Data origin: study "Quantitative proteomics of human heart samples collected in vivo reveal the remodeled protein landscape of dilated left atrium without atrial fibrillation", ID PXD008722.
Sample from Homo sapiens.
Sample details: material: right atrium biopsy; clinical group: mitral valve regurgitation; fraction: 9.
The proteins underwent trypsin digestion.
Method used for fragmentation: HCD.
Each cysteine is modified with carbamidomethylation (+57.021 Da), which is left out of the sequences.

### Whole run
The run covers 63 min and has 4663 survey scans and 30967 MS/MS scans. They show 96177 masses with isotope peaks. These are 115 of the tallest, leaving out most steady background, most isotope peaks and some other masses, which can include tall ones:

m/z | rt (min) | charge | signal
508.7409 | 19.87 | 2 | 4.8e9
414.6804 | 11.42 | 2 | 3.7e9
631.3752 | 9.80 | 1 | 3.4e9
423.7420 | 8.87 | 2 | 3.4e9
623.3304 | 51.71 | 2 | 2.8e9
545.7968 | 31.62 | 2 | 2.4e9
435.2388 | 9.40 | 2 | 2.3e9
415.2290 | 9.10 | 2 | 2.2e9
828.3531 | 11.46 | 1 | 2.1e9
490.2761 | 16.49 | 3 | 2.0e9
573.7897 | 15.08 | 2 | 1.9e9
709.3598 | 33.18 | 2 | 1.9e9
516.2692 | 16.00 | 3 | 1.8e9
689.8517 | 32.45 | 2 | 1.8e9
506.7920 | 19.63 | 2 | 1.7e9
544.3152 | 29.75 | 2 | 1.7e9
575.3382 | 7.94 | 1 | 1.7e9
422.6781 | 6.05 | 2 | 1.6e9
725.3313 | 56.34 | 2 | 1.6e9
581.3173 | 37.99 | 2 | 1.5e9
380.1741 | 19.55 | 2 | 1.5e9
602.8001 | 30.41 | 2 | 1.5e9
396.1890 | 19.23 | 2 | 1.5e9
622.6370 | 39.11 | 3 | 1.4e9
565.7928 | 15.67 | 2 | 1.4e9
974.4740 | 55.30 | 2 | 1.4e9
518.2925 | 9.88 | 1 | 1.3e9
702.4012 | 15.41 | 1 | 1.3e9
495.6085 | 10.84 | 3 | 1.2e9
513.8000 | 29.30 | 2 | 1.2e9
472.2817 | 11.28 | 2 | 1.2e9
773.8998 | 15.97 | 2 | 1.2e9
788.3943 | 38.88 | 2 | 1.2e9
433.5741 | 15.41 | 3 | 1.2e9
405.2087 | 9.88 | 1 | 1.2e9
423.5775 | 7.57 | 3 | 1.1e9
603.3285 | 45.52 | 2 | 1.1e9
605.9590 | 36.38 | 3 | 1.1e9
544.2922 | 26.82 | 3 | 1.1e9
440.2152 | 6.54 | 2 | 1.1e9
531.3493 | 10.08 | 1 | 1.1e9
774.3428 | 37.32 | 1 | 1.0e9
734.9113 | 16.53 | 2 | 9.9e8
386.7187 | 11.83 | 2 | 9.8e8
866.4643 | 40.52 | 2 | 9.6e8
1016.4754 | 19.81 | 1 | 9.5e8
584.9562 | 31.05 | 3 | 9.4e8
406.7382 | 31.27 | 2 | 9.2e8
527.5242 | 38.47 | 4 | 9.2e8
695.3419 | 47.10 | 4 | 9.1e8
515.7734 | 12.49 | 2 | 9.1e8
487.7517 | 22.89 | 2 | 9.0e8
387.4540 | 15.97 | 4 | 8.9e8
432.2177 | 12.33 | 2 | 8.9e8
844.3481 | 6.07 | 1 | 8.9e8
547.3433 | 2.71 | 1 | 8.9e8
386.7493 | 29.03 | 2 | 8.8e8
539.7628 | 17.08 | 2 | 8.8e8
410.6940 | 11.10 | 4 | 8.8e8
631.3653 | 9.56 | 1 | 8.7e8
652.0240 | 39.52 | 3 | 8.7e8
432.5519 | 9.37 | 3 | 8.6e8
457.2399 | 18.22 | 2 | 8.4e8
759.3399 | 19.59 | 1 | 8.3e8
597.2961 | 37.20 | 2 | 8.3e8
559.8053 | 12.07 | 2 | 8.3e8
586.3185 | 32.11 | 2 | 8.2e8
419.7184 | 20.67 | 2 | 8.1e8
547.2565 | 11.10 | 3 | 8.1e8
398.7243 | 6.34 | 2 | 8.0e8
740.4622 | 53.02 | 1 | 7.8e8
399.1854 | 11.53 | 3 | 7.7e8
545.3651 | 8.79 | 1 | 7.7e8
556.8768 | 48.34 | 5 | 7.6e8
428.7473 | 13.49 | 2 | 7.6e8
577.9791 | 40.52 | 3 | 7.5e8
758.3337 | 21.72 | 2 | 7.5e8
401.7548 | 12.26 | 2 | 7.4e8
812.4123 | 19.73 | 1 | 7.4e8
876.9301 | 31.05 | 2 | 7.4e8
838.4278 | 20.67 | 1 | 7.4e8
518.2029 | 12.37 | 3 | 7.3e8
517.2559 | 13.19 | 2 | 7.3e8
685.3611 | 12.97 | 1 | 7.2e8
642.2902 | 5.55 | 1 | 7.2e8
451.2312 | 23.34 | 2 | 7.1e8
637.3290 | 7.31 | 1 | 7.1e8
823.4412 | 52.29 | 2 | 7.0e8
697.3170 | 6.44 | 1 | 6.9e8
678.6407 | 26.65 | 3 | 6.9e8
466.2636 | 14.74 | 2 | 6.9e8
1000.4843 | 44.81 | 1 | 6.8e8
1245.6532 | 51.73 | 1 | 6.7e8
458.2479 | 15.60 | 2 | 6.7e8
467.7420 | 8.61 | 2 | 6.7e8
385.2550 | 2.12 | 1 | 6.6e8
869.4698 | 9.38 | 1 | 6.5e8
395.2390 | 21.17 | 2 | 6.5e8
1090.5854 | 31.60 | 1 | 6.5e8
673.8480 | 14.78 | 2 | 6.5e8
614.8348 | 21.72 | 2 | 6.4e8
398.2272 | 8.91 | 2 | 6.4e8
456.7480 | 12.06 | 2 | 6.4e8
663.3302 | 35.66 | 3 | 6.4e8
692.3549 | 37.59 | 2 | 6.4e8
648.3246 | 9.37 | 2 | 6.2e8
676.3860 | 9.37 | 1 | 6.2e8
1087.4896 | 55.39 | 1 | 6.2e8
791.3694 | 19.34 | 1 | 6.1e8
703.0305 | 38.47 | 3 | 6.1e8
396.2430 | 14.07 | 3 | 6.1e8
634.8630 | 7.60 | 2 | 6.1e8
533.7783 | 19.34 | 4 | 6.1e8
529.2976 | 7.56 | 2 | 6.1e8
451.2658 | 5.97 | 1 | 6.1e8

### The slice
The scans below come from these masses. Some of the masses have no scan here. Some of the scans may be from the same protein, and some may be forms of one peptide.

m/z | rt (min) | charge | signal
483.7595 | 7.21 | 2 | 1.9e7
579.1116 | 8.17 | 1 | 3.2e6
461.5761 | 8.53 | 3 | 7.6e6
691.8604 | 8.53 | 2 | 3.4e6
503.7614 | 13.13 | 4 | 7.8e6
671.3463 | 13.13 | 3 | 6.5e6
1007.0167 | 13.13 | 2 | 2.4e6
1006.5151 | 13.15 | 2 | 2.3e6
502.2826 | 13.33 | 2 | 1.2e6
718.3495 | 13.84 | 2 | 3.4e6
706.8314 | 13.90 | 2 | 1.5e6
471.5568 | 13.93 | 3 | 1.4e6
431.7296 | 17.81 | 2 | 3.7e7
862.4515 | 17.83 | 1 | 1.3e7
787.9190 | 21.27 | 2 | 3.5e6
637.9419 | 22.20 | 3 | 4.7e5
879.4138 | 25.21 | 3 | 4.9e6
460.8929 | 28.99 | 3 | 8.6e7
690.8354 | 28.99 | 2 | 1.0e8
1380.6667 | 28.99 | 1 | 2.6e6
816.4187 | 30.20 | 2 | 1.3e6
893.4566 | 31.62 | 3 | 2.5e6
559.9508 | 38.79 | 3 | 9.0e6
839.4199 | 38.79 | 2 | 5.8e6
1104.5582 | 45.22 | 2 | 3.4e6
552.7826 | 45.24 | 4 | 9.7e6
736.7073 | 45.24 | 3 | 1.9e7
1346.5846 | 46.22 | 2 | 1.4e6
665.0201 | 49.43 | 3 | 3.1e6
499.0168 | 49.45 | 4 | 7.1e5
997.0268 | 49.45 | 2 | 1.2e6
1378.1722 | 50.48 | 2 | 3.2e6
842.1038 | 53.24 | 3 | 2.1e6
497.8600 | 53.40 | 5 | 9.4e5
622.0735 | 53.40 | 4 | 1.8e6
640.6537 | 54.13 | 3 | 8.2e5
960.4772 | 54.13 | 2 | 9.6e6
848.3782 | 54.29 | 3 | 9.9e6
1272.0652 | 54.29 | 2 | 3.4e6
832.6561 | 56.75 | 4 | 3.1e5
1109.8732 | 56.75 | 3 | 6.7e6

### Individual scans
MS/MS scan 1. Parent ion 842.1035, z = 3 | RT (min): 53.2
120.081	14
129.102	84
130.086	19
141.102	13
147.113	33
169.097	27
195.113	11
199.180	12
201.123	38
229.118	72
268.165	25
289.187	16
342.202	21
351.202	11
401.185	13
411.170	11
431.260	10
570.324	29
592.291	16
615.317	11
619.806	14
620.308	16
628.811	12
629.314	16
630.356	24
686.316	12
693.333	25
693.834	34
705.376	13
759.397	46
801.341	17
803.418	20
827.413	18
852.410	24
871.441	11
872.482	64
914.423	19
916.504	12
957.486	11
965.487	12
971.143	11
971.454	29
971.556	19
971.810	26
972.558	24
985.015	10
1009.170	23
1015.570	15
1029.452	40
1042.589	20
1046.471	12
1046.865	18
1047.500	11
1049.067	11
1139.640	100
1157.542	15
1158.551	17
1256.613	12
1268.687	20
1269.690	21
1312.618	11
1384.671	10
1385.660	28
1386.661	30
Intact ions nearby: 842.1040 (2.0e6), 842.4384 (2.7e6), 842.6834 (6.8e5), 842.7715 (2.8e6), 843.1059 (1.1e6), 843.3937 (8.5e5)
Sequence: (pyro)-QMSVKEDLDKVEPAVIEAQNAVK
Estimated confidence: very high
Fragment ions:
1139.640,y11
129.102,y1-H2O
229.118,int DL
872.482,y8
759.397,y7
1029.452,b9
201.123,int DL-CO
693.834,b12^2 iso1
147.113,y1
1386.661,b12 iso1
570.324,y11^2
1385.660,b12
169.097,int PA
693.333,b12^2
268.165,int PAV
630.356,y6
972.558,y9 iso1
1269.690,y12 iso1
342.202,int VIE
1268.687,y12
1042.589,y10
971.556,y9
914.423,b8
130.086,y1-NH3
1158.551,b10 iso1
801.341,b7
620.308,b11-H2O^2 iso1
629.314,b11^2 iso1
1157.542,b10
619.806,b11-H2O^2
141.102,int PA-CO
686.316,b6
628.811,b11^2
1256.613,b11
411.170,b4-H2O
431.260,y4

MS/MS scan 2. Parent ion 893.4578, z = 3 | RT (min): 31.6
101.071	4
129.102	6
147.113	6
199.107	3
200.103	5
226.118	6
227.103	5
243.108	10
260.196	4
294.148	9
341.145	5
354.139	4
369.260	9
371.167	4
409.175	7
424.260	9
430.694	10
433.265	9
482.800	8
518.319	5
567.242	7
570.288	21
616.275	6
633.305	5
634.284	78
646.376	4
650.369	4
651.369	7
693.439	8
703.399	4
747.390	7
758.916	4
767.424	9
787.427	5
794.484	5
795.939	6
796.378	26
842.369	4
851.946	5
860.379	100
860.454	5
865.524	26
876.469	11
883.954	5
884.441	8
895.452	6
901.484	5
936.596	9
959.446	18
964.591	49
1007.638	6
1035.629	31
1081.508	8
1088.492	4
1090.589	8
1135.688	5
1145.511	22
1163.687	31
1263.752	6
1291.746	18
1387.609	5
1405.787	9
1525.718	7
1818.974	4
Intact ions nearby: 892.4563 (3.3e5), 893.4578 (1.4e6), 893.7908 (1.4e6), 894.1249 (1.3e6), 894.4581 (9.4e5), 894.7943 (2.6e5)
Sequence: VLRPQVTAVAQQNQGEVPEPQDM(ox)K
Estimated confidence: very high
Fragment ions:
860.379,y7
634.284,y5
964.591,b9
1035.629,b10
1163.687,b11
796.378,y7-CH4SO
865.524,b8
1145.511,y10
570.288,y5-CH4SO
959.446,y8
1291.746,b12
243.108,int QN
430.694,y7^2
767.424,b14^2
936.596,a9
1405.787,b13
369.260,b3
433.265,b8^2
294.148,y2
424.260,b8-H2O^2
1081.508,y10-CH4SO
482.800,b9^2
693.439,b6
567.242,int PEPQD
409.175,y3
616.275,y5-H2O
795.939,b15^2
895.452,y8-CH4SO
129.102,y1-H2O
226.118,int PQ
1263.752,a12
1007.638,a10
147.113,y1
1387.609,y12
901.484,b17-NH3^2
851.946,b16-NH3^2
518.319,b10^2
227.103,int PE
200.103,int AQ
794.484,b7
787.427,b15-NH3^2
860.454,b16^2
341.145,int PQD
1135.688,a11
646.376,b12^2
101.071,Q immonium
1818.974,b17
1088.492,y9
842.369,y7-H2O
371.167,int QQN
758.916,b14-NH3^2
703.399,b13^2
199.107,int PE-CO

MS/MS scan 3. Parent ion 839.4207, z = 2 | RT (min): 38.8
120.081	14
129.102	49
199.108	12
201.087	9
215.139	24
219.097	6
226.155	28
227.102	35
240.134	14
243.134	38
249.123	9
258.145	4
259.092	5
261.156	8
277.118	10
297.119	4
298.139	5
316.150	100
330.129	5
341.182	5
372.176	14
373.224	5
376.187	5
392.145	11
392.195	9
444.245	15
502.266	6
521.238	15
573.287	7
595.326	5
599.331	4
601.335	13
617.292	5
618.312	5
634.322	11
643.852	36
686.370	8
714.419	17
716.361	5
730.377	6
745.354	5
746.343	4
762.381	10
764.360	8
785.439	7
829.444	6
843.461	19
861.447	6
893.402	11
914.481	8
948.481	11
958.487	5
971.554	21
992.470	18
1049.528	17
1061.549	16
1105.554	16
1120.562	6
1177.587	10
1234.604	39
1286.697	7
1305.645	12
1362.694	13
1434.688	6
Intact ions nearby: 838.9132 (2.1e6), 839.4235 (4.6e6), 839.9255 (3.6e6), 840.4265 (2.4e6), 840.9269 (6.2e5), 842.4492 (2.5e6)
Sequence: FEDPKFEVIEKPQ(deam)A
Estimated confidence: high
Fragment ions:
316.150,y3
1234.604,b10
243.134,int IE
643.852,y11^2
227.102,int PQ(deam)
226.155,int PK
215.139,int IE-CO
992.470,b8
714.419,int PKFEVI
1061.549,y9
1105.554,b9
444.245,y4
120.081,F immonium
240.134,int EK-H2O
601.335,int PKFEV
1362.694,b11
199.108,int PQ(deam)-CO
893.402,b7
392.145,b3
277.118,b2
201.087,y2-H2O
249.123,a2
764.360,b6
686.370,y6
914.481,y8
1286.697,y11
573.287,y5
785.439,y7
730.377,b12^2
502.266,int PKFE
219.097,y2
617.292,b5
341.182,int DPK
373.224,int PKF
298.139,y3-H2O
376.187,int FEV
595.326,y10^2
258.145,int EK
746.343,b6-H2O

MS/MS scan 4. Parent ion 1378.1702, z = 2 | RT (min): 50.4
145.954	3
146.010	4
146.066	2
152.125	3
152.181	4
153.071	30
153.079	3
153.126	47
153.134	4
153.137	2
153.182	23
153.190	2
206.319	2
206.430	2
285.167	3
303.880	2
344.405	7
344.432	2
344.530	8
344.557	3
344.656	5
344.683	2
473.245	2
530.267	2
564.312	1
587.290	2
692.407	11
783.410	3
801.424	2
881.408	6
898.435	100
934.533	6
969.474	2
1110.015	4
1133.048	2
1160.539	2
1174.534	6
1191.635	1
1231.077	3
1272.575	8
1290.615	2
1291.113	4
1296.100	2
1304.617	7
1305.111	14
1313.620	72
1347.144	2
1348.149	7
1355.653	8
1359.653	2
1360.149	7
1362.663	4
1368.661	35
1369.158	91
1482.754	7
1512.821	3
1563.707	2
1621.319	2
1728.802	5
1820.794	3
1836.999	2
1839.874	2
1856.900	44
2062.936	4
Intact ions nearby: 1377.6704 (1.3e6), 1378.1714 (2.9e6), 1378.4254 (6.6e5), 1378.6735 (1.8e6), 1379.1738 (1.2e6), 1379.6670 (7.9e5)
Sequence: RQTSGGPVDASSEYQQELERELFK with an M+1 precursor
Estimated confidence: very high
Fragment ions:
898.435,b9
1369.158,p-NH3^2
1856.900,y15
1368.661,p-H2O^2
1305.111,b23^2 iso1
692.407,y5
1272.575,b13
1482.754,y11
1304.617,b23^2
934.533,y7
1174.534,b21^2
881.408,b9-NH3
2062.936,b19
1110.015,b20^2
1291.113,y23-NH3^2
285.167,b2
1231.077,b22^2
1820.794,b17
783.410,b8
530.267,b5
1839.874,y15-NH3
1290.615,y23-H2O^2
473.245,b4
969.474,b10
1563.707,b15
587.290,b6
1296.100,b23-NH3^2
1191.635,y9

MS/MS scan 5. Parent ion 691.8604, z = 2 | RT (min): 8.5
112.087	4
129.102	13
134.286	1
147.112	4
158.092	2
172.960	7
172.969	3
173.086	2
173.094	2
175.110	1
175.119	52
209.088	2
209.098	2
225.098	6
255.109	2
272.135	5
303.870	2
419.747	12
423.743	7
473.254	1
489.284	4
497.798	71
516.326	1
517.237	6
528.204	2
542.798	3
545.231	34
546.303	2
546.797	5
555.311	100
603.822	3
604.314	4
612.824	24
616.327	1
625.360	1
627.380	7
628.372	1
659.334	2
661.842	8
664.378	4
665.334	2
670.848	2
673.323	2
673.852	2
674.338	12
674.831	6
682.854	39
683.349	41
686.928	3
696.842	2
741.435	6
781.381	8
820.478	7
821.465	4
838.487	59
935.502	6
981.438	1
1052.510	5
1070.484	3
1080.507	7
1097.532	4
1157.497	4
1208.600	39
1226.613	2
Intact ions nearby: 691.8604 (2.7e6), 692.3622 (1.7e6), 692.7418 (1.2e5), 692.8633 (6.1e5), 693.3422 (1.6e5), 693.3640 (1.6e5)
Sequence: ASN(deam)DRPPGAGGVKR
Estimated confidence: very high
Fragment ions:
555.311,y11^2
497.798,y10^2
838.487,y9
175.119,y1
683.349,p-NH3^2
682.854,p-H2O^2
1208.600,b13
545.231,b5
612.824,y12^2
419.747,y9^2
1080.507,b12
741.435,y8
517.237,a5
546.797,y11-NH3^2
272.135,int DR
1052.510,a12
604.314,y12-NH3^2
112.087,R-NH3 immonium
821.465,y9-NH3
489.284,y10-NH3^2
603.822,y12-H2O^2
528.204,b5-NH3
158.092,y1-NH3
546.303,y11-H2O^2
981.438,b11
516.326,y5

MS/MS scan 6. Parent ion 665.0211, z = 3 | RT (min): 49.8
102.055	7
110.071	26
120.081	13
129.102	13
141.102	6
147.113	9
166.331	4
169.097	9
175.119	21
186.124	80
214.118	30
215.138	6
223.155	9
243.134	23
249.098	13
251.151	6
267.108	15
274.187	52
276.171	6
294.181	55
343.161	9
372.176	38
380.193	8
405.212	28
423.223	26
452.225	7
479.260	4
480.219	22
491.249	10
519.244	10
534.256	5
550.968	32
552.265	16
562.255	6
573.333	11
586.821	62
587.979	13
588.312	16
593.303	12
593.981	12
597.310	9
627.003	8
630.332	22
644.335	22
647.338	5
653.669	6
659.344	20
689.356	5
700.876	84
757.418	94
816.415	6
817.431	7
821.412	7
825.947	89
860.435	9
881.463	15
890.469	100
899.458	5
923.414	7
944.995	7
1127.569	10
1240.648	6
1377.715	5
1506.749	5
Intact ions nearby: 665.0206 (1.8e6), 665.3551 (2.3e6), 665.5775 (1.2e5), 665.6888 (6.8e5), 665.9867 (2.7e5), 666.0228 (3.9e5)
Sequence: NVEHIIDSLRNEGIEVR
Estimated confidence: very high
Fragment ions:
890.469,y15^2
757.418,y13^2
825.947,y14^2
700.876,y12^2
186.124,a2
586.821,y10^2
274.187,y2
550.968,y14^3
214.118,b2
110.071,H immonium
243.134,int IE
480.219,b4
644.335,y11^2
175.119,y1
659.344,p-NH3^3
881.463,y15-H2O^2
267.108,int EH
249.098,int EH-H2O
593.981,y15^3
593.303,b5
573.333,y5
343.161,b3
223.155,int HI-CO
860.435,b15^2
627.003,y16^3
380.193,int EHI
452.225,a4
821.412,b7
102.055,E immonium
817.431,y14-NH3^2
251.151,int HI
816.415,y7
215.138,int IE-CO
689.356,b6-NH3
479.260,int VEHI

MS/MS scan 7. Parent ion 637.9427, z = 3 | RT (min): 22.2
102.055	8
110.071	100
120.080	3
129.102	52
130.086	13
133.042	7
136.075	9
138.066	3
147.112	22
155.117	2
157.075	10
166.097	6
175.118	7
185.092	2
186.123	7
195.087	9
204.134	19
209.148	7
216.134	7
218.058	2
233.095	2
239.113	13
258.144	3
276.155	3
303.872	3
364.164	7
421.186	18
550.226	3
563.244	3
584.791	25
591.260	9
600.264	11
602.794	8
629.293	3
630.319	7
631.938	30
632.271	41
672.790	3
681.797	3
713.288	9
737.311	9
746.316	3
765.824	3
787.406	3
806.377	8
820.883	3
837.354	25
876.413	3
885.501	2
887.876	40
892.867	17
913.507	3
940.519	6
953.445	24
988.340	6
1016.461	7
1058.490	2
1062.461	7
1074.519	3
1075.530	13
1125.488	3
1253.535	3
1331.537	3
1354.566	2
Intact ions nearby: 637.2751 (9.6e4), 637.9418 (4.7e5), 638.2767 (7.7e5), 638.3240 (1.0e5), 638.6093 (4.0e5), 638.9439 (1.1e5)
Sequence: HTGERPFVCDYEGCGK
Estimated confidence: very high
Fragment ions:
110.071,H immonium
129.102,y1-H2O
632.271,p-NH3^3
887.876,y15^2
631.938,p-H2O^3
837.354,y14^2
147.112,y1
204.134,y2
421.186,y4
239.113,b2
130.086,y1-NH3
600.264,b10^2
713.288,y6
737.311,b12-H2O^2
591.260,b10-H2O^2
136.075,Y immonium
102.055,E immonium
186.123,y2-H2O
364.164,y3
133.042,C(cam) immonium
988.340,y8
120.080,F immonium
681.797,b11^2
765.824,b13-H2O^2
672.790,b11-H2O^2
746.316,b12^2
1331.537,y11
550.226,y5
218.058,int GC

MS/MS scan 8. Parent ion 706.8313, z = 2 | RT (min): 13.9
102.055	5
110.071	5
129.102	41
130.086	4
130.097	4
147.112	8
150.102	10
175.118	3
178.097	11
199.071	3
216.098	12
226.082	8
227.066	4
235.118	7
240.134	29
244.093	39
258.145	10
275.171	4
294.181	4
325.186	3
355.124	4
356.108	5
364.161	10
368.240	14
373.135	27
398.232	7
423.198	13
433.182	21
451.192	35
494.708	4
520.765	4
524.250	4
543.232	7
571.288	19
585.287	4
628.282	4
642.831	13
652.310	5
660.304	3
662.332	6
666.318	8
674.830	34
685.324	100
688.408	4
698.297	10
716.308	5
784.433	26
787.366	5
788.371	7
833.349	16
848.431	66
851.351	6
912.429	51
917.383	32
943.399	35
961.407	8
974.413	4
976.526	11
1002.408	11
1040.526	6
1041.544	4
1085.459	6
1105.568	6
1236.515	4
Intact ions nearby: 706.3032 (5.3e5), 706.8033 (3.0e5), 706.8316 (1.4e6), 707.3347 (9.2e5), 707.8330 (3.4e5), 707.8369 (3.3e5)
Sequence: NEEKPVQM(ox)M(ox)FK
Estimated confidence: very high
Fragment ions:
848.431,y7-CH4SO
912.429,y7
129.102,y1-H2O
244.093,b2
674.830,p-CH4SO^2
373.135,b3
216.098,a2
976.526,y8-CH4SO
147.112,y1
226.082,b2-H2O
1105.568,y9-CH4SO
1040.526,y8
356.108,b3-NH3
102.055,E immonium
716.308,y5
652.310,y5-CH4SO
294.181,y2
585.287,y9^2
227.066,b2-NH3
524.250,y4-CH4SO
355.124,b3-H2O
130.086,y1-NH3
520.765,y8^2
325.186,int PVQ

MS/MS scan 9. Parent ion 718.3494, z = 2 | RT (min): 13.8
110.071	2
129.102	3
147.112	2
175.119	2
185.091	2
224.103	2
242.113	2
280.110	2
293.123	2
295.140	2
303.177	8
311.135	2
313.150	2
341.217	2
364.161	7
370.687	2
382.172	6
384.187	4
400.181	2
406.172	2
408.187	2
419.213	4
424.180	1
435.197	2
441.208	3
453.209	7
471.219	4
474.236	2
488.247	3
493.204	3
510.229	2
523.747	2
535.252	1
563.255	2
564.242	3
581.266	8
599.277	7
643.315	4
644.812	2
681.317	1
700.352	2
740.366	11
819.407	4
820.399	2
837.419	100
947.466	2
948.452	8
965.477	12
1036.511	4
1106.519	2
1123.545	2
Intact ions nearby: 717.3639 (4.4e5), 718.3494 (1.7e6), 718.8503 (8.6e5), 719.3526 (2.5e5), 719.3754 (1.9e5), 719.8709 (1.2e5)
Sequence: ASGPSAQPPPAGDGAR
Estimated confidence: very high
Fragment ions:
837.419,y9
965.477,y10
740.366,y8
303.177,y3
948.452,y10-NH3
581.266,b7-H2O
453.209,b6-H2O
599.277,b7
382.172,b5-H2O
471.219,b6
643.315,y7
384.187,int PSAQ
1036.511,y11
419.213,y9^2
819.407,y9-H2O
295.140,b4-H2O
820.399,y9-NH3
400.181,b5
947.466,y10-H2O
242.113,int SGP
370.687,y8^2
1123.545,y12
313.150,b4
185.091,int PS
175.119,y1
474.236,y10-H2O^2
224.103,int SGP-H2O
1106.519,y12-NH3
535.252,int PPPAGD

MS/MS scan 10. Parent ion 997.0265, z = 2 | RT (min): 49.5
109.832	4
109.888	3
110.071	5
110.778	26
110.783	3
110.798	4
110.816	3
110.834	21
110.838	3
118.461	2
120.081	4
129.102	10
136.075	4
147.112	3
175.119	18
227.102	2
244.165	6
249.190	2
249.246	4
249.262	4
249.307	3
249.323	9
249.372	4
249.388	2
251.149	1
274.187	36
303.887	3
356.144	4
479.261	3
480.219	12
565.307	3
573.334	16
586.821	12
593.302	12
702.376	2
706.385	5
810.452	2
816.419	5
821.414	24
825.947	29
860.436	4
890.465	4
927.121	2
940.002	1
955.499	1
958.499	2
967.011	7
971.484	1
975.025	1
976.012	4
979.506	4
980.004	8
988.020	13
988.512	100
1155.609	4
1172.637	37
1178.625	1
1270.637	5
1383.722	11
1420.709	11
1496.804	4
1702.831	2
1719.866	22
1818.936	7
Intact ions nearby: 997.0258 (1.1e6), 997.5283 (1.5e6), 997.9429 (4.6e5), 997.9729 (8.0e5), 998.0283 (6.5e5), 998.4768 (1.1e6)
Same neutral mass as scan 6, in a different charge state and at about the same time. The peaks in common include that scan's b15^2, y1, y2, y5, y7, y10^2, y14^2 and y15^2.
Sequence: NVEHIIDSLRNEGIEVR
Estimated confidence: very high
Fragment ions:
988.512,p-NH3^2
1172.637,y10
274.187,y2
825.947,y14^2
821.414,b7
1719.866,b15
175.119,y1
573.334,y5
988.020,p-H2O^2
480.219,b4
586.821,y10^2
593.302,b5
1383.722,y12-NH3
1420.709,b12
1818.936,b16
706.385,b6
1270.637,y11-NH3
816.419,y7
110.071,H immonium
1155.609,y10-NH3
860.436,b15^2
1496.804,y13-NH3
890.465,y15^2
565.307,a5
479.261,int VEHI
702.376,y6
1702.831,b15-NH3
955.499,y8-NH3
251.149,int HI
940.002,y16^2

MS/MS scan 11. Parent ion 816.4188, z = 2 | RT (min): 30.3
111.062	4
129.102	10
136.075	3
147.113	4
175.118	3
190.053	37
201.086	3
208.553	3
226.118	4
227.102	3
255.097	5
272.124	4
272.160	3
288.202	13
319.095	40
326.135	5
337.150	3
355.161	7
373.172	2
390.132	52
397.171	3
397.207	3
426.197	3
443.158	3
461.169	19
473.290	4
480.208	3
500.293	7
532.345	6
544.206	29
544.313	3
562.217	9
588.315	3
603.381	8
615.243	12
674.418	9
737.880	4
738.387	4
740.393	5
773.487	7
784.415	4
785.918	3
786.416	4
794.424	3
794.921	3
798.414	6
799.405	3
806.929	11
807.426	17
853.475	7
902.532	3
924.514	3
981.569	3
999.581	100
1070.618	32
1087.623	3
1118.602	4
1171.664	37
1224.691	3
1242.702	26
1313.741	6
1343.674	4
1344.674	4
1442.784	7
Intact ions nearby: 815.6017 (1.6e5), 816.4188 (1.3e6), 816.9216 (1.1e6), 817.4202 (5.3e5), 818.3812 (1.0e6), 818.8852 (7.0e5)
Sequence: (ac)-M(ox)EAATAPEVAAGSKLK
Estimated confidence: very high
Fragment ions:
999.581,y10
390.132,b3
319.095,b2
190.053,b1
1171.664,y12
1070.618,y11
544.206,b5-H2O
1242.702,y13
461.169,b4
615.243,b6-H2O
129.102,y1-H2O
674.418,y7
562.217,b5
603.381,y6
500.293,y10^2
1442.784,y15
773.487,y8
532.345,y5
1313.741,y14
326.135,b3-CH4SO
255.097,b2-CH4SO
147.113,y1
272.124,int EAA
784.415,p-CH4SO^2
1224.691,y13-H2O
397.171,b4-CH4SO
902.532,y9
981.569,y10-H2O
227.102,int PE
397.207,int APEV
443.158,b4-H2O
201.086,int EA
373.172,int EAAT

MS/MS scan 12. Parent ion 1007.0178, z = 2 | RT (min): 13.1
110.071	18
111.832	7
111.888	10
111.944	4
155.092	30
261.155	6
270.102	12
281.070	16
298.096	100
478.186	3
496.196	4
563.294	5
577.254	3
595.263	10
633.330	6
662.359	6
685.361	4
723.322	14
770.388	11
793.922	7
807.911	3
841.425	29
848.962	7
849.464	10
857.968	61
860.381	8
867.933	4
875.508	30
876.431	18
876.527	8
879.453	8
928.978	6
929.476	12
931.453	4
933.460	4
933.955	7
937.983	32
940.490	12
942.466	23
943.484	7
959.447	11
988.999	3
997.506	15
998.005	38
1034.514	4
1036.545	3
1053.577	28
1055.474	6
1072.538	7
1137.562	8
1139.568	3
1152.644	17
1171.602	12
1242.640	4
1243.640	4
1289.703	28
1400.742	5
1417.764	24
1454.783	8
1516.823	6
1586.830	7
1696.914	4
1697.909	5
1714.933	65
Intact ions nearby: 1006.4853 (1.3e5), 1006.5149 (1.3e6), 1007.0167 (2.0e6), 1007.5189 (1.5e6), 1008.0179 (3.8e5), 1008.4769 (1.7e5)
Sequence: HCPTVQHVLVAHRTDNK with an M+1 precursor
Estimated confidence: very high
Fragment ions:
298.096,b2
1714.933,y15
857.968,y15^2
998.005,p-NH3^2
937.983,y16^2
841.425,y7
1289.703,y11
1053.577,y9
1417.764,y12
110.071,H immonium
876.431,b15^2
1152.644,y10
997.506,p-H2O^2
723.322,b6
270.102,a2
940.490,y8
1171.602,b10
929.476,y16-NH3^2
959.447,b8
770.388,y6
595.263,b5
849.464,y15-H2O^2 iso1
860.381,b7
1072.538,b9
933.955,b16^2 iso1
848.962,y15-H2O^2
1516.823,y13
662.359,int PTVQHV
633.330,y5
928.978,y16-H2O^2
261.155,y2
563.294,int PTVQH
1697.909,y15-NH3
1400.742,y12-NH3
1243.640,b11 iso1
933.460,b16^2
1696.914,y15-H2O
867.933,b15-NH3^2
931.453,a8
1242.640,b11
496.196,b4
478.186,b4-H2O
1036.545,y9-NH3
577.254,b5-H2O

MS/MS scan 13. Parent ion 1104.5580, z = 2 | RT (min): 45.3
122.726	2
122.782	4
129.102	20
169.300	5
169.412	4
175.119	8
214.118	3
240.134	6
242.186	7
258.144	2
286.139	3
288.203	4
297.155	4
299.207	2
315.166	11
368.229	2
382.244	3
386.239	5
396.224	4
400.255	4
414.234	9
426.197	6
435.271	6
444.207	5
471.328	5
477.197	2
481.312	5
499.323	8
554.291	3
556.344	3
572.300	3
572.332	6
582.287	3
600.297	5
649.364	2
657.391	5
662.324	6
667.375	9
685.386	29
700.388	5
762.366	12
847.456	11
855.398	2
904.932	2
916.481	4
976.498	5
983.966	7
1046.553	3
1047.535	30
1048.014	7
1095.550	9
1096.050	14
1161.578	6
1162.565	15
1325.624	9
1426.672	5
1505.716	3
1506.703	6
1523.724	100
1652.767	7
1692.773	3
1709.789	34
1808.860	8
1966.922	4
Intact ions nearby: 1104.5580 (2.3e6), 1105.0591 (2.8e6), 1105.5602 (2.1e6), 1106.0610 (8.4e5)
Sequence: LKGTVGEPTYDAEFQHFLR
Estimated confidence: very high
Fragment ions:
1523.724,y12
1709.789,y14
1047.535,y8
685.386,b7
1162.565,y9
1096.050,p-NH3^2
762.366,y12^2
847.456,y6
315.166,int GTVG
1325.624,y10
667.375,b7-H2O
1095.550,p-H2O^2
499.323,b5
1808.860,y15
175.119,y1
1652.767,y13
1048.014,y18^2
983.966,y17^2
242.186,b2
1506.703,y12-NH3
435.271,y3
1161.578,b11
240.134,int GTV-H2O
572.332,y4
976.498,y7
481.312,b5-H2O
1426.672,y11
700.388,y5
471.328,a5
657.391,a7
386.239,int KGTV
1966.922,y17
400.255,b4
288.203,y2
1505.716,y12-H2O
286.139,int VGE
382.244,b4-H2O
556.344,b6
1692.773,y14-NH3
1046.553,b10
299.207,b3
904.932,y15^2
258.144,int GTV
855.398,y14^2
477.197,int PTYD

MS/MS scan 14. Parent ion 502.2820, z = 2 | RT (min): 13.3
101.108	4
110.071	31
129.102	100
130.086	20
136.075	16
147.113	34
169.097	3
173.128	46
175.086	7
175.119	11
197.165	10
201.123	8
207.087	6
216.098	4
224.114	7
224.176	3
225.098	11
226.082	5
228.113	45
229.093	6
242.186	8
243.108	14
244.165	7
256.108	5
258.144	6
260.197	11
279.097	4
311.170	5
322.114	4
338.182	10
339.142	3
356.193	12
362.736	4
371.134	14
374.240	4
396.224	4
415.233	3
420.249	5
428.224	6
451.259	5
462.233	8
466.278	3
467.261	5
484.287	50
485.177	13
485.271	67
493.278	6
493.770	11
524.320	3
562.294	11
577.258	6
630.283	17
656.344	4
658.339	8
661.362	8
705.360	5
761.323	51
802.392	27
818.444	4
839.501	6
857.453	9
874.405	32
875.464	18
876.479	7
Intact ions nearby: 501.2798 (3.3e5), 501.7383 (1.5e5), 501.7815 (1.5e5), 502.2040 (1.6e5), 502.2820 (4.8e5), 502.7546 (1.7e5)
Sequence: KGLKDWEK
Estimated confidence: very high
Fragment ions:
129.102,y1-H2O
147.113,y1
130.086,y1-NH3
875.464,y7
356.193,b6-NH3^2
493.770,p-NH3^2
857.453,b7
462.233,y3
577.258,y4
258.144,y2-H2O
493.278,p-H2O^2
705.360,y5
101.108,a1
818.444,y6
169.097,b2-NH3
524.320,b5-H2O

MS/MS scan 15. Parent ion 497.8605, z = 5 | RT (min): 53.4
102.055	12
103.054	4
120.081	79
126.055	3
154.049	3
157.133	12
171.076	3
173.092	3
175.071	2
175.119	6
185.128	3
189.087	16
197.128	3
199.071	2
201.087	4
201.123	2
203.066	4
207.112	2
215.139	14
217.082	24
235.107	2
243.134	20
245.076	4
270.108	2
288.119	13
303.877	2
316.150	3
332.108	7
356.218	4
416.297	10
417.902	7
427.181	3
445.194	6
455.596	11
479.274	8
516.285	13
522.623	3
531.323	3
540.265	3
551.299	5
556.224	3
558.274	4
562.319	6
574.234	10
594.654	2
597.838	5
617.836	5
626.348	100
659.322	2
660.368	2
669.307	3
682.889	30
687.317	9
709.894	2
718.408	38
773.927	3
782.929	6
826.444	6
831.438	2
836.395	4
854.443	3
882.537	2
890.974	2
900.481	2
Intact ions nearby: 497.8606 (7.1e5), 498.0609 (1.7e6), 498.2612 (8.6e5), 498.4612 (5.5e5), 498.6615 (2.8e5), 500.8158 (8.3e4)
Sequence: LEISDEFSEAIGALRGHEDKIR
Estimated confidence: very high
Fragment ions:
626.348,y11^2
120.081,F immonium
718.408,y13^2
682.889,y12^2
217.082,int SE
243.134,b2
189.087,int SE-CO
215.139,a2
288.119,int SEA
157.133,int AI-CO
102.055,E immonium
455.596,y12^3
416.297,y3
687.317,b6
479.274,y13^3
417.902,y11^3
332.108,int SDE
782.929,y14^2
175.119,y1
562.319,y9^2
826.444,y15^2
445.194,int EISD
617.836,y11-NH3^2
597.838,y10^2
551.299,y15^3
558.274,b5
356.218,b3
203.066,int SD
245.076,int DE
201.087,int EA
173.092,int EA-CO
669.307,b6-H2O
540.265,b5-H2O
854.443,y7
531.323,y4
316.150,int ISD
185.128,int AI
773.927,y14-H2O^2
199.071,int SE-H2O
890.974,y16-H2O^2
709.894,y13-NH3^2
207.112,int FS-CO
660.368,y5
270.108,int SEA-H2O
659.322,a6
201.123,int IS
235.107,int FS
175.071,int SD-CO

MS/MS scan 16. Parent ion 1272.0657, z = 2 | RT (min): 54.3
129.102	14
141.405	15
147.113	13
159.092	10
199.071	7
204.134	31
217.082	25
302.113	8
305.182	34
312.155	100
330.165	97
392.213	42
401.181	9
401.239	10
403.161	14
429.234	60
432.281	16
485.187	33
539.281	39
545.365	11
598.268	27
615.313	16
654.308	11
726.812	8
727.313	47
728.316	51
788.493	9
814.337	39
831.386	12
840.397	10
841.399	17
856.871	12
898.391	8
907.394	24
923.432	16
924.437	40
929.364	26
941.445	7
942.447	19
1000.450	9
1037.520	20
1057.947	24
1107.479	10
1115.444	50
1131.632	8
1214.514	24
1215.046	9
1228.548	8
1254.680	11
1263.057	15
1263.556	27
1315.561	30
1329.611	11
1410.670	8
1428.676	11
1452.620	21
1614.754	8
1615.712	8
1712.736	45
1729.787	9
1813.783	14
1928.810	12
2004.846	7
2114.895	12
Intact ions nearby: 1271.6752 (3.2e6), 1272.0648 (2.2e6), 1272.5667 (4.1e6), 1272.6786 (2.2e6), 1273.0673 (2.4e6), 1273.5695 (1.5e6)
Sequence: DTLVWDTPYHTVWDCDFSTGK
Estimated confidence: very high
Fragment ions:
312.155,b3-H2O
330.165,b3
429.234,b4
1115.444,y9
1712.736,y14
392.213,y4
539.281,y5
814.337,y7
305.182,y3
204.134,y2
1315.561,y11
1263.556,p-NH3^2
929.364,y8
217.082,b2
907.394,y15^2
1057.947,y17^2
1214.514,y10
1452.620,y12
615.313,b5
1263.057,p-H2O^2
1813.783,y15
403.161,int WDT
129.102,y1-H2O
147.113,y1
856.871,y14^2
2114.895,y17
1928.810,y16
831.386,b7
1329.611,b11
1428.676,b12
654.308,y6
159.092,W immonium
1107.479,y18^2
401.239,a4
401.181,int VWD
1729.787,b14
898.391,y15-H2O^2
726.812,y12^2
302.113,int WD
1410.670,b12-H2O
1614.754,b13
199.071,b2-H2O
2004.846,b16

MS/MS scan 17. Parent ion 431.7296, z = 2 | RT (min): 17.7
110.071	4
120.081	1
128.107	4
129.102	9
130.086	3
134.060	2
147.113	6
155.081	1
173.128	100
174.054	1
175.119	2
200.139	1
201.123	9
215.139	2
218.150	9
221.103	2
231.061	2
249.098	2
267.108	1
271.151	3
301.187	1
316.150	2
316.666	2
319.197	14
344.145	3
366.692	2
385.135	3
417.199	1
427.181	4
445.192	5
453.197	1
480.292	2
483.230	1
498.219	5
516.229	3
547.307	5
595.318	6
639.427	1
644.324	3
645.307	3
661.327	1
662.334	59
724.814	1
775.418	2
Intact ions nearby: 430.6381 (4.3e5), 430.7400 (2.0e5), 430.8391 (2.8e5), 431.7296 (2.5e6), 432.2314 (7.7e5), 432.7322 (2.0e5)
Sequence: SLDIDTAK
Estimated confidence: very high
Fragment ions:
173.128,a2
662.334,y6
319.197,y3
129.102,y1-H2O
201.123,b2
218.150,y2
147.113,y1
547.307,y5
445.192,int DIDT
344.145,int DID
645.307,b6
130.086,y1-NH3
644.324,y6-H2O
316.150,b3
775.418,y7
417.199,y4-NH3
200.139,y2-H2O
301.187,y3-H2O

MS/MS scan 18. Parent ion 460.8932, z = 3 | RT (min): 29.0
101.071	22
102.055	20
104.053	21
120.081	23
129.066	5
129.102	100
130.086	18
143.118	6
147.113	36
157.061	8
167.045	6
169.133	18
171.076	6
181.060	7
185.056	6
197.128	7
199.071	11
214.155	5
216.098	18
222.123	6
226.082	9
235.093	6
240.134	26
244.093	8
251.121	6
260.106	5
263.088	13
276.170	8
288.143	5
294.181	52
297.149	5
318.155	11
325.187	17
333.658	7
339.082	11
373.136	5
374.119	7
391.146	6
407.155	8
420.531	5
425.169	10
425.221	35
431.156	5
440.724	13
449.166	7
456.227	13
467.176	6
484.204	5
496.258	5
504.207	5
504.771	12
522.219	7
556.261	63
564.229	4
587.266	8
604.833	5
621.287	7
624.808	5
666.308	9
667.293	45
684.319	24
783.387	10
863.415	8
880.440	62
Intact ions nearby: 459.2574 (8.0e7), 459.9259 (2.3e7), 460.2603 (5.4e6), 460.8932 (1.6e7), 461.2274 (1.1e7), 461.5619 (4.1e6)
Compared with scan 8, the neutral mass is about 31.99 Da lighter. Recurring here: scan 8's b2, b3, y1 and y2. Shifted by that mass, divided by the ion's charge: that scan's y5 to 684.319, y7 to 880.440, y8^2 to 504.771.
Sequence: NEEKPVQMMFK
Estimated confidence: very high
Fragment ions:
129.102,y1-H2O
556.261,y4
880.440,y7
294.181,y2
667.293,y5-NH3
147.113,y1
425.221,y3
684.319,y5
120.081,F immonium
101.071,Q immonium
104.053,M immonium
102.055,E immonium
169.133,int PV-CO
216.098,a2
130.086,y1-NH3
325.187,int PVQ
456.227,int PVQM
263.088,int MM
440.724,y7^2
504.771,y8^2
783.387,y6
226.082,b2-H2O
863.415,y7-NH3
587.266,int PVQMM
244.093,b2
276.170,y2-H2O
197.128,int PV
235.093,int MM-CO
251.121,b4^2
391.146,int QMM
496.258,y8-NH3^2
260.106,int QM
624.808,y10-H2O^2
373.136,b3
484.204,b4-NH3

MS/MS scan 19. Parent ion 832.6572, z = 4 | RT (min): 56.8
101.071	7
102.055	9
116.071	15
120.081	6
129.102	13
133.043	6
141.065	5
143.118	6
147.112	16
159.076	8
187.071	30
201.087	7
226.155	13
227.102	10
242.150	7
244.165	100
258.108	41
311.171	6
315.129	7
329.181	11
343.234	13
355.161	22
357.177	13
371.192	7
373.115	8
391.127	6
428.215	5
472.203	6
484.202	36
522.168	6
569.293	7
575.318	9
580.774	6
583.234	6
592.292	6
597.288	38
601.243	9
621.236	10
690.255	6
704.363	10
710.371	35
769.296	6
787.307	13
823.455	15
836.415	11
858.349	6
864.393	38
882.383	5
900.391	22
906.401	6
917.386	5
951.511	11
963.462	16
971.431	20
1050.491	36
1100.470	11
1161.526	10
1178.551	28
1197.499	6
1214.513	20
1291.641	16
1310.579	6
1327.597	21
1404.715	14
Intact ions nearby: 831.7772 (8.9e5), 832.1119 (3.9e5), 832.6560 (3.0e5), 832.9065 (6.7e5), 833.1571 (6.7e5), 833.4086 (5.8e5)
Sequence: GEAVDEGEIAENLPEQEILIQSVCETMVPK
Estimated confidence: very high
Fragment ions:
244.165,y2
258.108,b3
597.288,int PEQEI
864.393,y7
1050.491,y9
484.202,int PEQE
710.371,int PEQEIL
187.071,b2
1178.551,y10
355.161,int PEQ
900.391,b9
1327.597,b13
971.431,b10
1214.513,b12
1291.641,y11
147.112,y1
963.462,y8
1404.715,y12
343.234,y3
357.177,b4
787.307,b8
226.155,y2-H2O
129.102,y1-H2O
1100.470,b11
329.181,a4
1161.526,y10-NH3
227.102,int PE
704.363,y6
102.055,E immonium
601.243,b6
575.318,y5
159.076,a2
373.115,int CET-H2O
371.192,int QEI
101.071,Q immonium
315.129,int AEN
201.087,int EA
242.150,int IQ
1310.579,b13-NH3
580.774,y10-H2O^2
1197.499,b12-NH3
472.203,b5
391.127,int CET
769.296,b8-H2O
522.168,int CETM
133.043,C(cam) immonium
583.234,b6-H2O
428.215,int IAEN
882.383,b9-H2O

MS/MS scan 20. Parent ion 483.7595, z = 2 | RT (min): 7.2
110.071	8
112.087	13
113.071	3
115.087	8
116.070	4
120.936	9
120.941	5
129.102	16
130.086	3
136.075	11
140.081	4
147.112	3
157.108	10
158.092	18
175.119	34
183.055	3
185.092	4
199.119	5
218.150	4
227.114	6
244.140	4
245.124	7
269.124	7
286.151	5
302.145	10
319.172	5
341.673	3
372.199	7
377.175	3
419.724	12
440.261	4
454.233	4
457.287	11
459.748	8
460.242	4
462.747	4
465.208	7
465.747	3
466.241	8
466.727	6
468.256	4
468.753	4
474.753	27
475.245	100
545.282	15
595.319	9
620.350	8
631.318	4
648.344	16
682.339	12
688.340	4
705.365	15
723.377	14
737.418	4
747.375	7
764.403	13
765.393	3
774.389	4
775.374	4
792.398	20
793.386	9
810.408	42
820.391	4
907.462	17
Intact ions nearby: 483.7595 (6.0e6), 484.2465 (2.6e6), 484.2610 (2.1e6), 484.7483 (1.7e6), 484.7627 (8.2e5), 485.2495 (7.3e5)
Sequence: RSQIYGSR
Estimated confidence: very high
Fragment ions:
475.245,p-NH3^2
810.408,y7
175.119,y1
474.753,p-H2O^2
792.398,b7
158.092,y1-NH3
648.344,b5
705.365,b6
723.377,y6
764.403,a7
112.087,R-NH3 immonium
136.075,Y immonium
302.145,y3-NH3
157.108,y1-H2O
595.319,y5
793.386,y7-NH3
620.350,a5
465.208,y4-NH3
372.199,b3
245.124,y2-NH3
227.114,b2-NH3
319.172,y3
688.340,b6-NH3
774.389,b7-H2O
468.256,b4-NH3
631.318,b5-NH3
775.374,b7-NH3
244.140,b2

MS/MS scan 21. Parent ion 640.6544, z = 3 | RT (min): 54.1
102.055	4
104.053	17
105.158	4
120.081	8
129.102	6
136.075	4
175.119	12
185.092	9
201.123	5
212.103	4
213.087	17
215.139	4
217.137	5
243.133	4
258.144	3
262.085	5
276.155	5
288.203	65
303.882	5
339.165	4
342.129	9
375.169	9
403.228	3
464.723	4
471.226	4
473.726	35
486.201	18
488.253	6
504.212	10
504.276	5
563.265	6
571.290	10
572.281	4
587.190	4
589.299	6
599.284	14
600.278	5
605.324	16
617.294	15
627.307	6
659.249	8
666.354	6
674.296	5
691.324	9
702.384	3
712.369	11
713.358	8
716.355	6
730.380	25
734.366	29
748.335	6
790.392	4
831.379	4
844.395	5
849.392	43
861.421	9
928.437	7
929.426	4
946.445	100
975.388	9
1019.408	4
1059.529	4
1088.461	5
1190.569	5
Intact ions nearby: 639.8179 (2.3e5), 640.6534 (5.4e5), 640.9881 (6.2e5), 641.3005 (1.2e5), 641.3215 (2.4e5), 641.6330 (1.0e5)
Sequence: ELNM(ox)IIMLPDETTDLR
Estimated confidence: very high
Fragment ions:
946.445,y8
288.203,y2
849.392,y7
473.726,y8^2
734.366,y6
730.380,b6
486.201,b4-H2O
213.087,int PD
104.053,M immonium
605.324,y5
617.294,b5
599.284,b5-H2O
175.119,y1
712.369,b6-H2O
504.212,b4
185.092,int PD-CO
342.129,int PDE
375.169,int LNM(ox)
861.421,b7
659.249,int PDETTD
713.358,b6-NH3
928.437,y8-H2O
488.253,int LNM(ox)I
589.299,a5
716.355,y6-H2O
844.395,b7-NH3
262.085,int NM(ox)
504.276,y4
1190.569,y10
339.165,b3-H2O
215.139,a2
831.379,y7-H2O
102.055,a1
929.426,y8-NH3
464.723,y8-H2O^2
1059.529,y9
243.133,b2
702.384,a6
403.228,y3

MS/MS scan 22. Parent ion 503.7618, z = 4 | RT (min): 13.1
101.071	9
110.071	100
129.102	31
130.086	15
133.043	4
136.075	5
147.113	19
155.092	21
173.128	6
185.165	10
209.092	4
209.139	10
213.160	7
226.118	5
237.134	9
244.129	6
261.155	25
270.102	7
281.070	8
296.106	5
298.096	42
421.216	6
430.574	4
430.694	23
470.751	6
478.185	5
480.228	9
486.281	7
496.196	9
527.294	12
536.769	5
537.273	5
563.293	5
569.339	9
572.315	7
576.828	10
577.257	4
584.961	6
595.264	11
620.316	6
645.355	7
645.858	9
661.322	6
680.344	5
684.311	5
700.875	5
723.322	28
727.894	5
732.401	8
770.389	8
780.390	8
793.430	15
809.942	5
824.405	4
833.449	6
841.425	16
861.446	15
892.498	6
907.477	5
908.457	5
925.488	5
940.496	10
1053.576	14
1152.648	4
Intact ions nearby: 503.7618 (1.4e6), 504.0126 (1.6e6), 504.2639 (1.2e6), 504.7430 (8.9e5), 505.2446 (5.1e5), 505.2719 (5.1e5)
Sequence: HCPTVQHVLVAHRTDNK
Estimated confidence: very high
Fragment ions:
110.071,H immonium
298.096,b2
129.102,y1-H2O
723.322,b6
261.155,y2
430.694,b7^2
147.113,y1
841.425,y7
130.086,y1-NH3
1053.576,y9
527.294,y9^2
595.264,b5
576.828,y10^2
940.496,y8
185.165,int VL-CO
209.139,int HV-CO
645.858,y11^2 iso1
480.228,b8^2
101.071,Q immonium
496.196,b4
237.134,int HV
770.389,y6
645.355,y11^2
572.315,y15^3
213.160,int VL
270.102,a2
470.751,y8^2
421.216,y7^2
244.129,y2-NH3
478.185,b4-H2O
700.875,y12-NH3^2
537.273,b9^2 iso1
563.293,int PTVQH
536.769,b9^2
430.574,y11^3
577.257,b5-H2O
133.043,C(cam) immonium
824.405,y7-NH3
1152.648,y10

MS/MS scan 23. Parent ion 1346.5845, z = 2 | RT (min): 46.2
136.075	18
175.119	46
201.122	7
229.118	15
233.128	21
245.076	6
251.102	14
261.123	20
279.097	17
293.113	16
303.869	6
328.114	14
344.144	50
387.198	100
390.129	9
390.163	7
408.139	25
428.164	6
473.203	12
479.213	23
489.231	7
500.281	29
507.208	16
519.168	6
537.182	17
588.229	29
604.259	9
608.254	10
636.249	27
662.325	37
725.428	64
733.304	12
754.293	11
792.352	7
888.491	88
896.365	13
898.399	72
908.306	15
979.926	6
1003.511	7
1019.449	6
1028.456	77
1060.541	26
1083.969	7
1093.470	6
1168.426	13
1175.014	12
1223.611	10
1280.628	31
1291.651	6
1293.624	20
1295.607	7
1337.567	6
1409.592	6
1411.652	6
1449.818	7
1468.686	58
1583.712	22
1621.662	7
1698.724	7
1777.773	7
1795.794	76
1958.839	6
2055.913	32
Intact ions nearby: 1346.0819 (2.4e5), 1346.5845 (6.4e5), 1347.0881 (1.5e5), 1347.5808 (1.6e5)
Sequence: VEDYEPYPDDGMGYGDYPKLPDR with an M+1 precursor
Estimated confidence: very high
Fragment ions:
387.198,y3
888.491,y7
1028.456,y18^2
1795.794,y16
898.399,y16^2
725.428,y6
1468.686,y13
344.144,b3
175.119,y1
2055.913,y18
1280.628,y11
588.229,int PYPDD
500.281,y4
636.249,b5
1060.541,y9
408.139,int EDY
479.213,a4
1583.712,y14
233.128,int PY-CO
261.123,int PY
136.075,Y immonium
279.097,int DY
537.182,int EDYE
507.208,b4
293.113,int YE
229.118,b2
328.114,int PDD
251.102,int DY-CO
896.365,b7
473.203,int PYPD
733.304,b6
608.254,a5
1223.611,y10
390.129,int EDY-H2O
1777.773,y16-H2O
1003.511,y8
1083.969,y19-H2O^2
1698.724,y15
390.163,int YEP
201.122,a2
792.352,y14^2
245.076,int ED
1337.567,p-NH3^2
1019.449,y18-H2O^2
979.926,y17^2
1958.839,y17
1411.652,y12

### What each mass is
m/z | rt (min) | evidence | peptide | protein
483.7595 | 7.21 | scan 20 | RSQIYGSR | XRCC6
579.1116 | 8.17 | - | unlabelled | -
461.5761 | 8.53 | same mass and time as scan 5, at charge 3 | ASN(deam)DRPPGAGGVKR | ADSS1
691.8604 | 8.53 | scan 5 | ASN(deam)DRPPGAGGVKR | ADSS1
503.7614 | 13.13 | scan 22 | HCPTVQHVLVAHRTDNK | ACSS1
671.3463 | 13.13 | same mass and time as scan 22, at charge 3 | HCPTVQHVLVAHRTDNK | ACSS1
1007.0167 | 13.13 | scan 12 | HCPTVQHVLVAHRTDNK with an M+1 precursor | ACSS1
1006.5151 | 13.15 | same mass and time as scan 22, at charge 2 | HCPTVQHVLVAHRTDNK | ACSS1
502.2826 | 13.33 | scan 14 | KGLKDWEK | ADSS1
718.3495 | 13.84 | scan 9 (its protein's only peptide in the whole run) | ASGPSAQPPPAGDGAR | PLPP7 (rests on one peptide)
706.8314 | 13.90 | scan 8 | NEEKPVQM(ox)M(ox)FK | SERPINB6
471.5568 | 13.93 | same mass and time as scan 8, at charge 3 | NEEKPVQM(ox)M(ox)FK | SERPINB6
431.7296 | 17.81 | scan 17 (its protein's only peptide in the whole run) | SLDIDTAK | DCUN1D5 (rests on one peptide)
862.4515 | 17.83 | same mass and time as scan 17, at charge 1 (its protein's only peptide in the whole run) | SLDIDTAK | DCUN1D5 (rests on one peptide)
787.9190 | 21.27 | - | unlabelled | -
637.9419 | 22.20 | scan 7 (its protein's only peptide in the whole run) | HTGERPFVCDYEGCGK | GTF3A (rests on one peptide)
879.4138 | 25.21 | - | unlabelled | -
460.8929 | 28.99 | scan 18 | NEEKPVQMMFK | SERPINB6
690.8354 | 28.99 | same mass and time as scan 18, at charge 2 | NEEKPVQMMFK | SERPINB6
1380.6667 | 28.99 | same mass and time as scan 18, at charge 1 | NEEKPVQMMFK | SERPINB6
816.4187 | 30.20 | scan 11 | (ac)-M(ox)EAATAPEVAAGSKLK | MYBPHL
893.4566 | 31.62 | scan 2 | VLRPQVTAVAQQNQGEVPEPQDM(ox)K | DYNC1H1
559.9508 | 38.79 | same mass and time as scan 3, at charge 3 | FEDPKFEVIEKPQ(deam)A | ATP5PF
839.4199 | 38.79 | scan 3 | FEDPKFEVIEKPQ(deam)A | ATP5PF
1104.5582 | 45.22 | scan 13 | LKGTVGEPTYDAEFQHFLR | DYNC1H1
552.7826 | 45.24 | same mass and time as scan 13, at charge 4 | LKGTVGEPTYDAEFQHFLR | DYNC1H1
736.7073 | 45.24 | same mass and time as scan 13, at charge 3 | LKGTVGEPTYDAEFQHFLR | DYNC1H1
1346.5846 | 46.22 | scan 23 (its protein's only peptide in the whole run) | VEDYEPYPDDGMGYGDYPKLPDR with an M+1 precursor | NDUFB8 (rests on one peptide)
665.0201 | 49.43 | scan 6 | NVEHIIDSLRNEGIEVR | NADK2
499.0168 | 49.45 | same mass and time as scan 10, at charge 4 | NVEHIIDSLRNEGIEVR | NADK2
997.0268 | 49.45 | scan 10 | NVEHIIDSLRNEGIEVR | NADK2
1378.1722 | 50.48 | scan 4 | RQTSGGPVDASSEYQQELERELFK with an M+1 precursor | ATP5PF
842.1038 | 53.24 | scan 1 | (pyro)-QMSVKEDLDKVEPAVIEAQNAVK | DYNC1H1
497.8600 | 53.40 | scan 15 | LEISDEFSEAIGALRGHEDKIR | EHD2
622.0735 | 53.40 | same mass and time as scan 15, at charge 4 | LEISDEFSEAIGALRGHEDKIR | EHD2
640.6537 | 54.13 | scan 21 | ELNM(ox)IIMLPDETTDLR | SERPINB6
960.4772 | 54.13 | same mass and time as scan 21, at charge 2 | ELNM(ox)IIMLPDETTDLR | SERPINB6
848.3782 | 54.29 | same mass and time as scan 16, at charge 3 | DTLVWDTPYHTVWDCDFSTGK | ACSS1
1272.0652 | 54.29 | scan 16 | DTLVWDTPYHTVWDCDFSTGK | ACSS1
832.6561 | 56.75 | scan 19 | GEAVDEGEIAENLPEQEILIQSVCETMVPK | DYNC1H1
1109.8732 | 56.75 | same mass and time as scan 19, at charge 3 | GEAVDEGEIAENLPEQEILIQSVCETMVPK | DYNC1H1

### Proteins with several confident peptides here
- Scans 1, 2, 13 and 19: 4 peptides of Cytoplasmic dynein 1 heavy chain 1 (DYNC1H1, Q14204). These scans cover residues 483-506, 2119-2148, 3275-3297 and 3892-3910 of its 4646 residues.
- Scans 3 and 4: 2 peptides of ATP synthase peripheral stalk subunit F6, mitochondrial (ATP5PF, P18859). These scans cover residues 54-77 and 95-108 of its 108 residues.
- Scans 5 and 14: 2 peptides of Adenylosuccinate synthetase isozyme 1 (ADSS1, Q8N142). These scans cover residues 6-19 and 119-126 of its 457 residues.
- Scans 8, 18 and 21: 2 peptides of Serpin B6 (SERPINB6, P35237). These scans cover residues 192-202 and 227-242 of its 376 residues.
- Scans 12, 16 and 22: 2 peptides of Acetyl-coenzyme A synthetase 2-like, mitochondrial (ACSS1, Q9NUB1). These scans cover residues 79-99 and 241-257 of its 689 residues.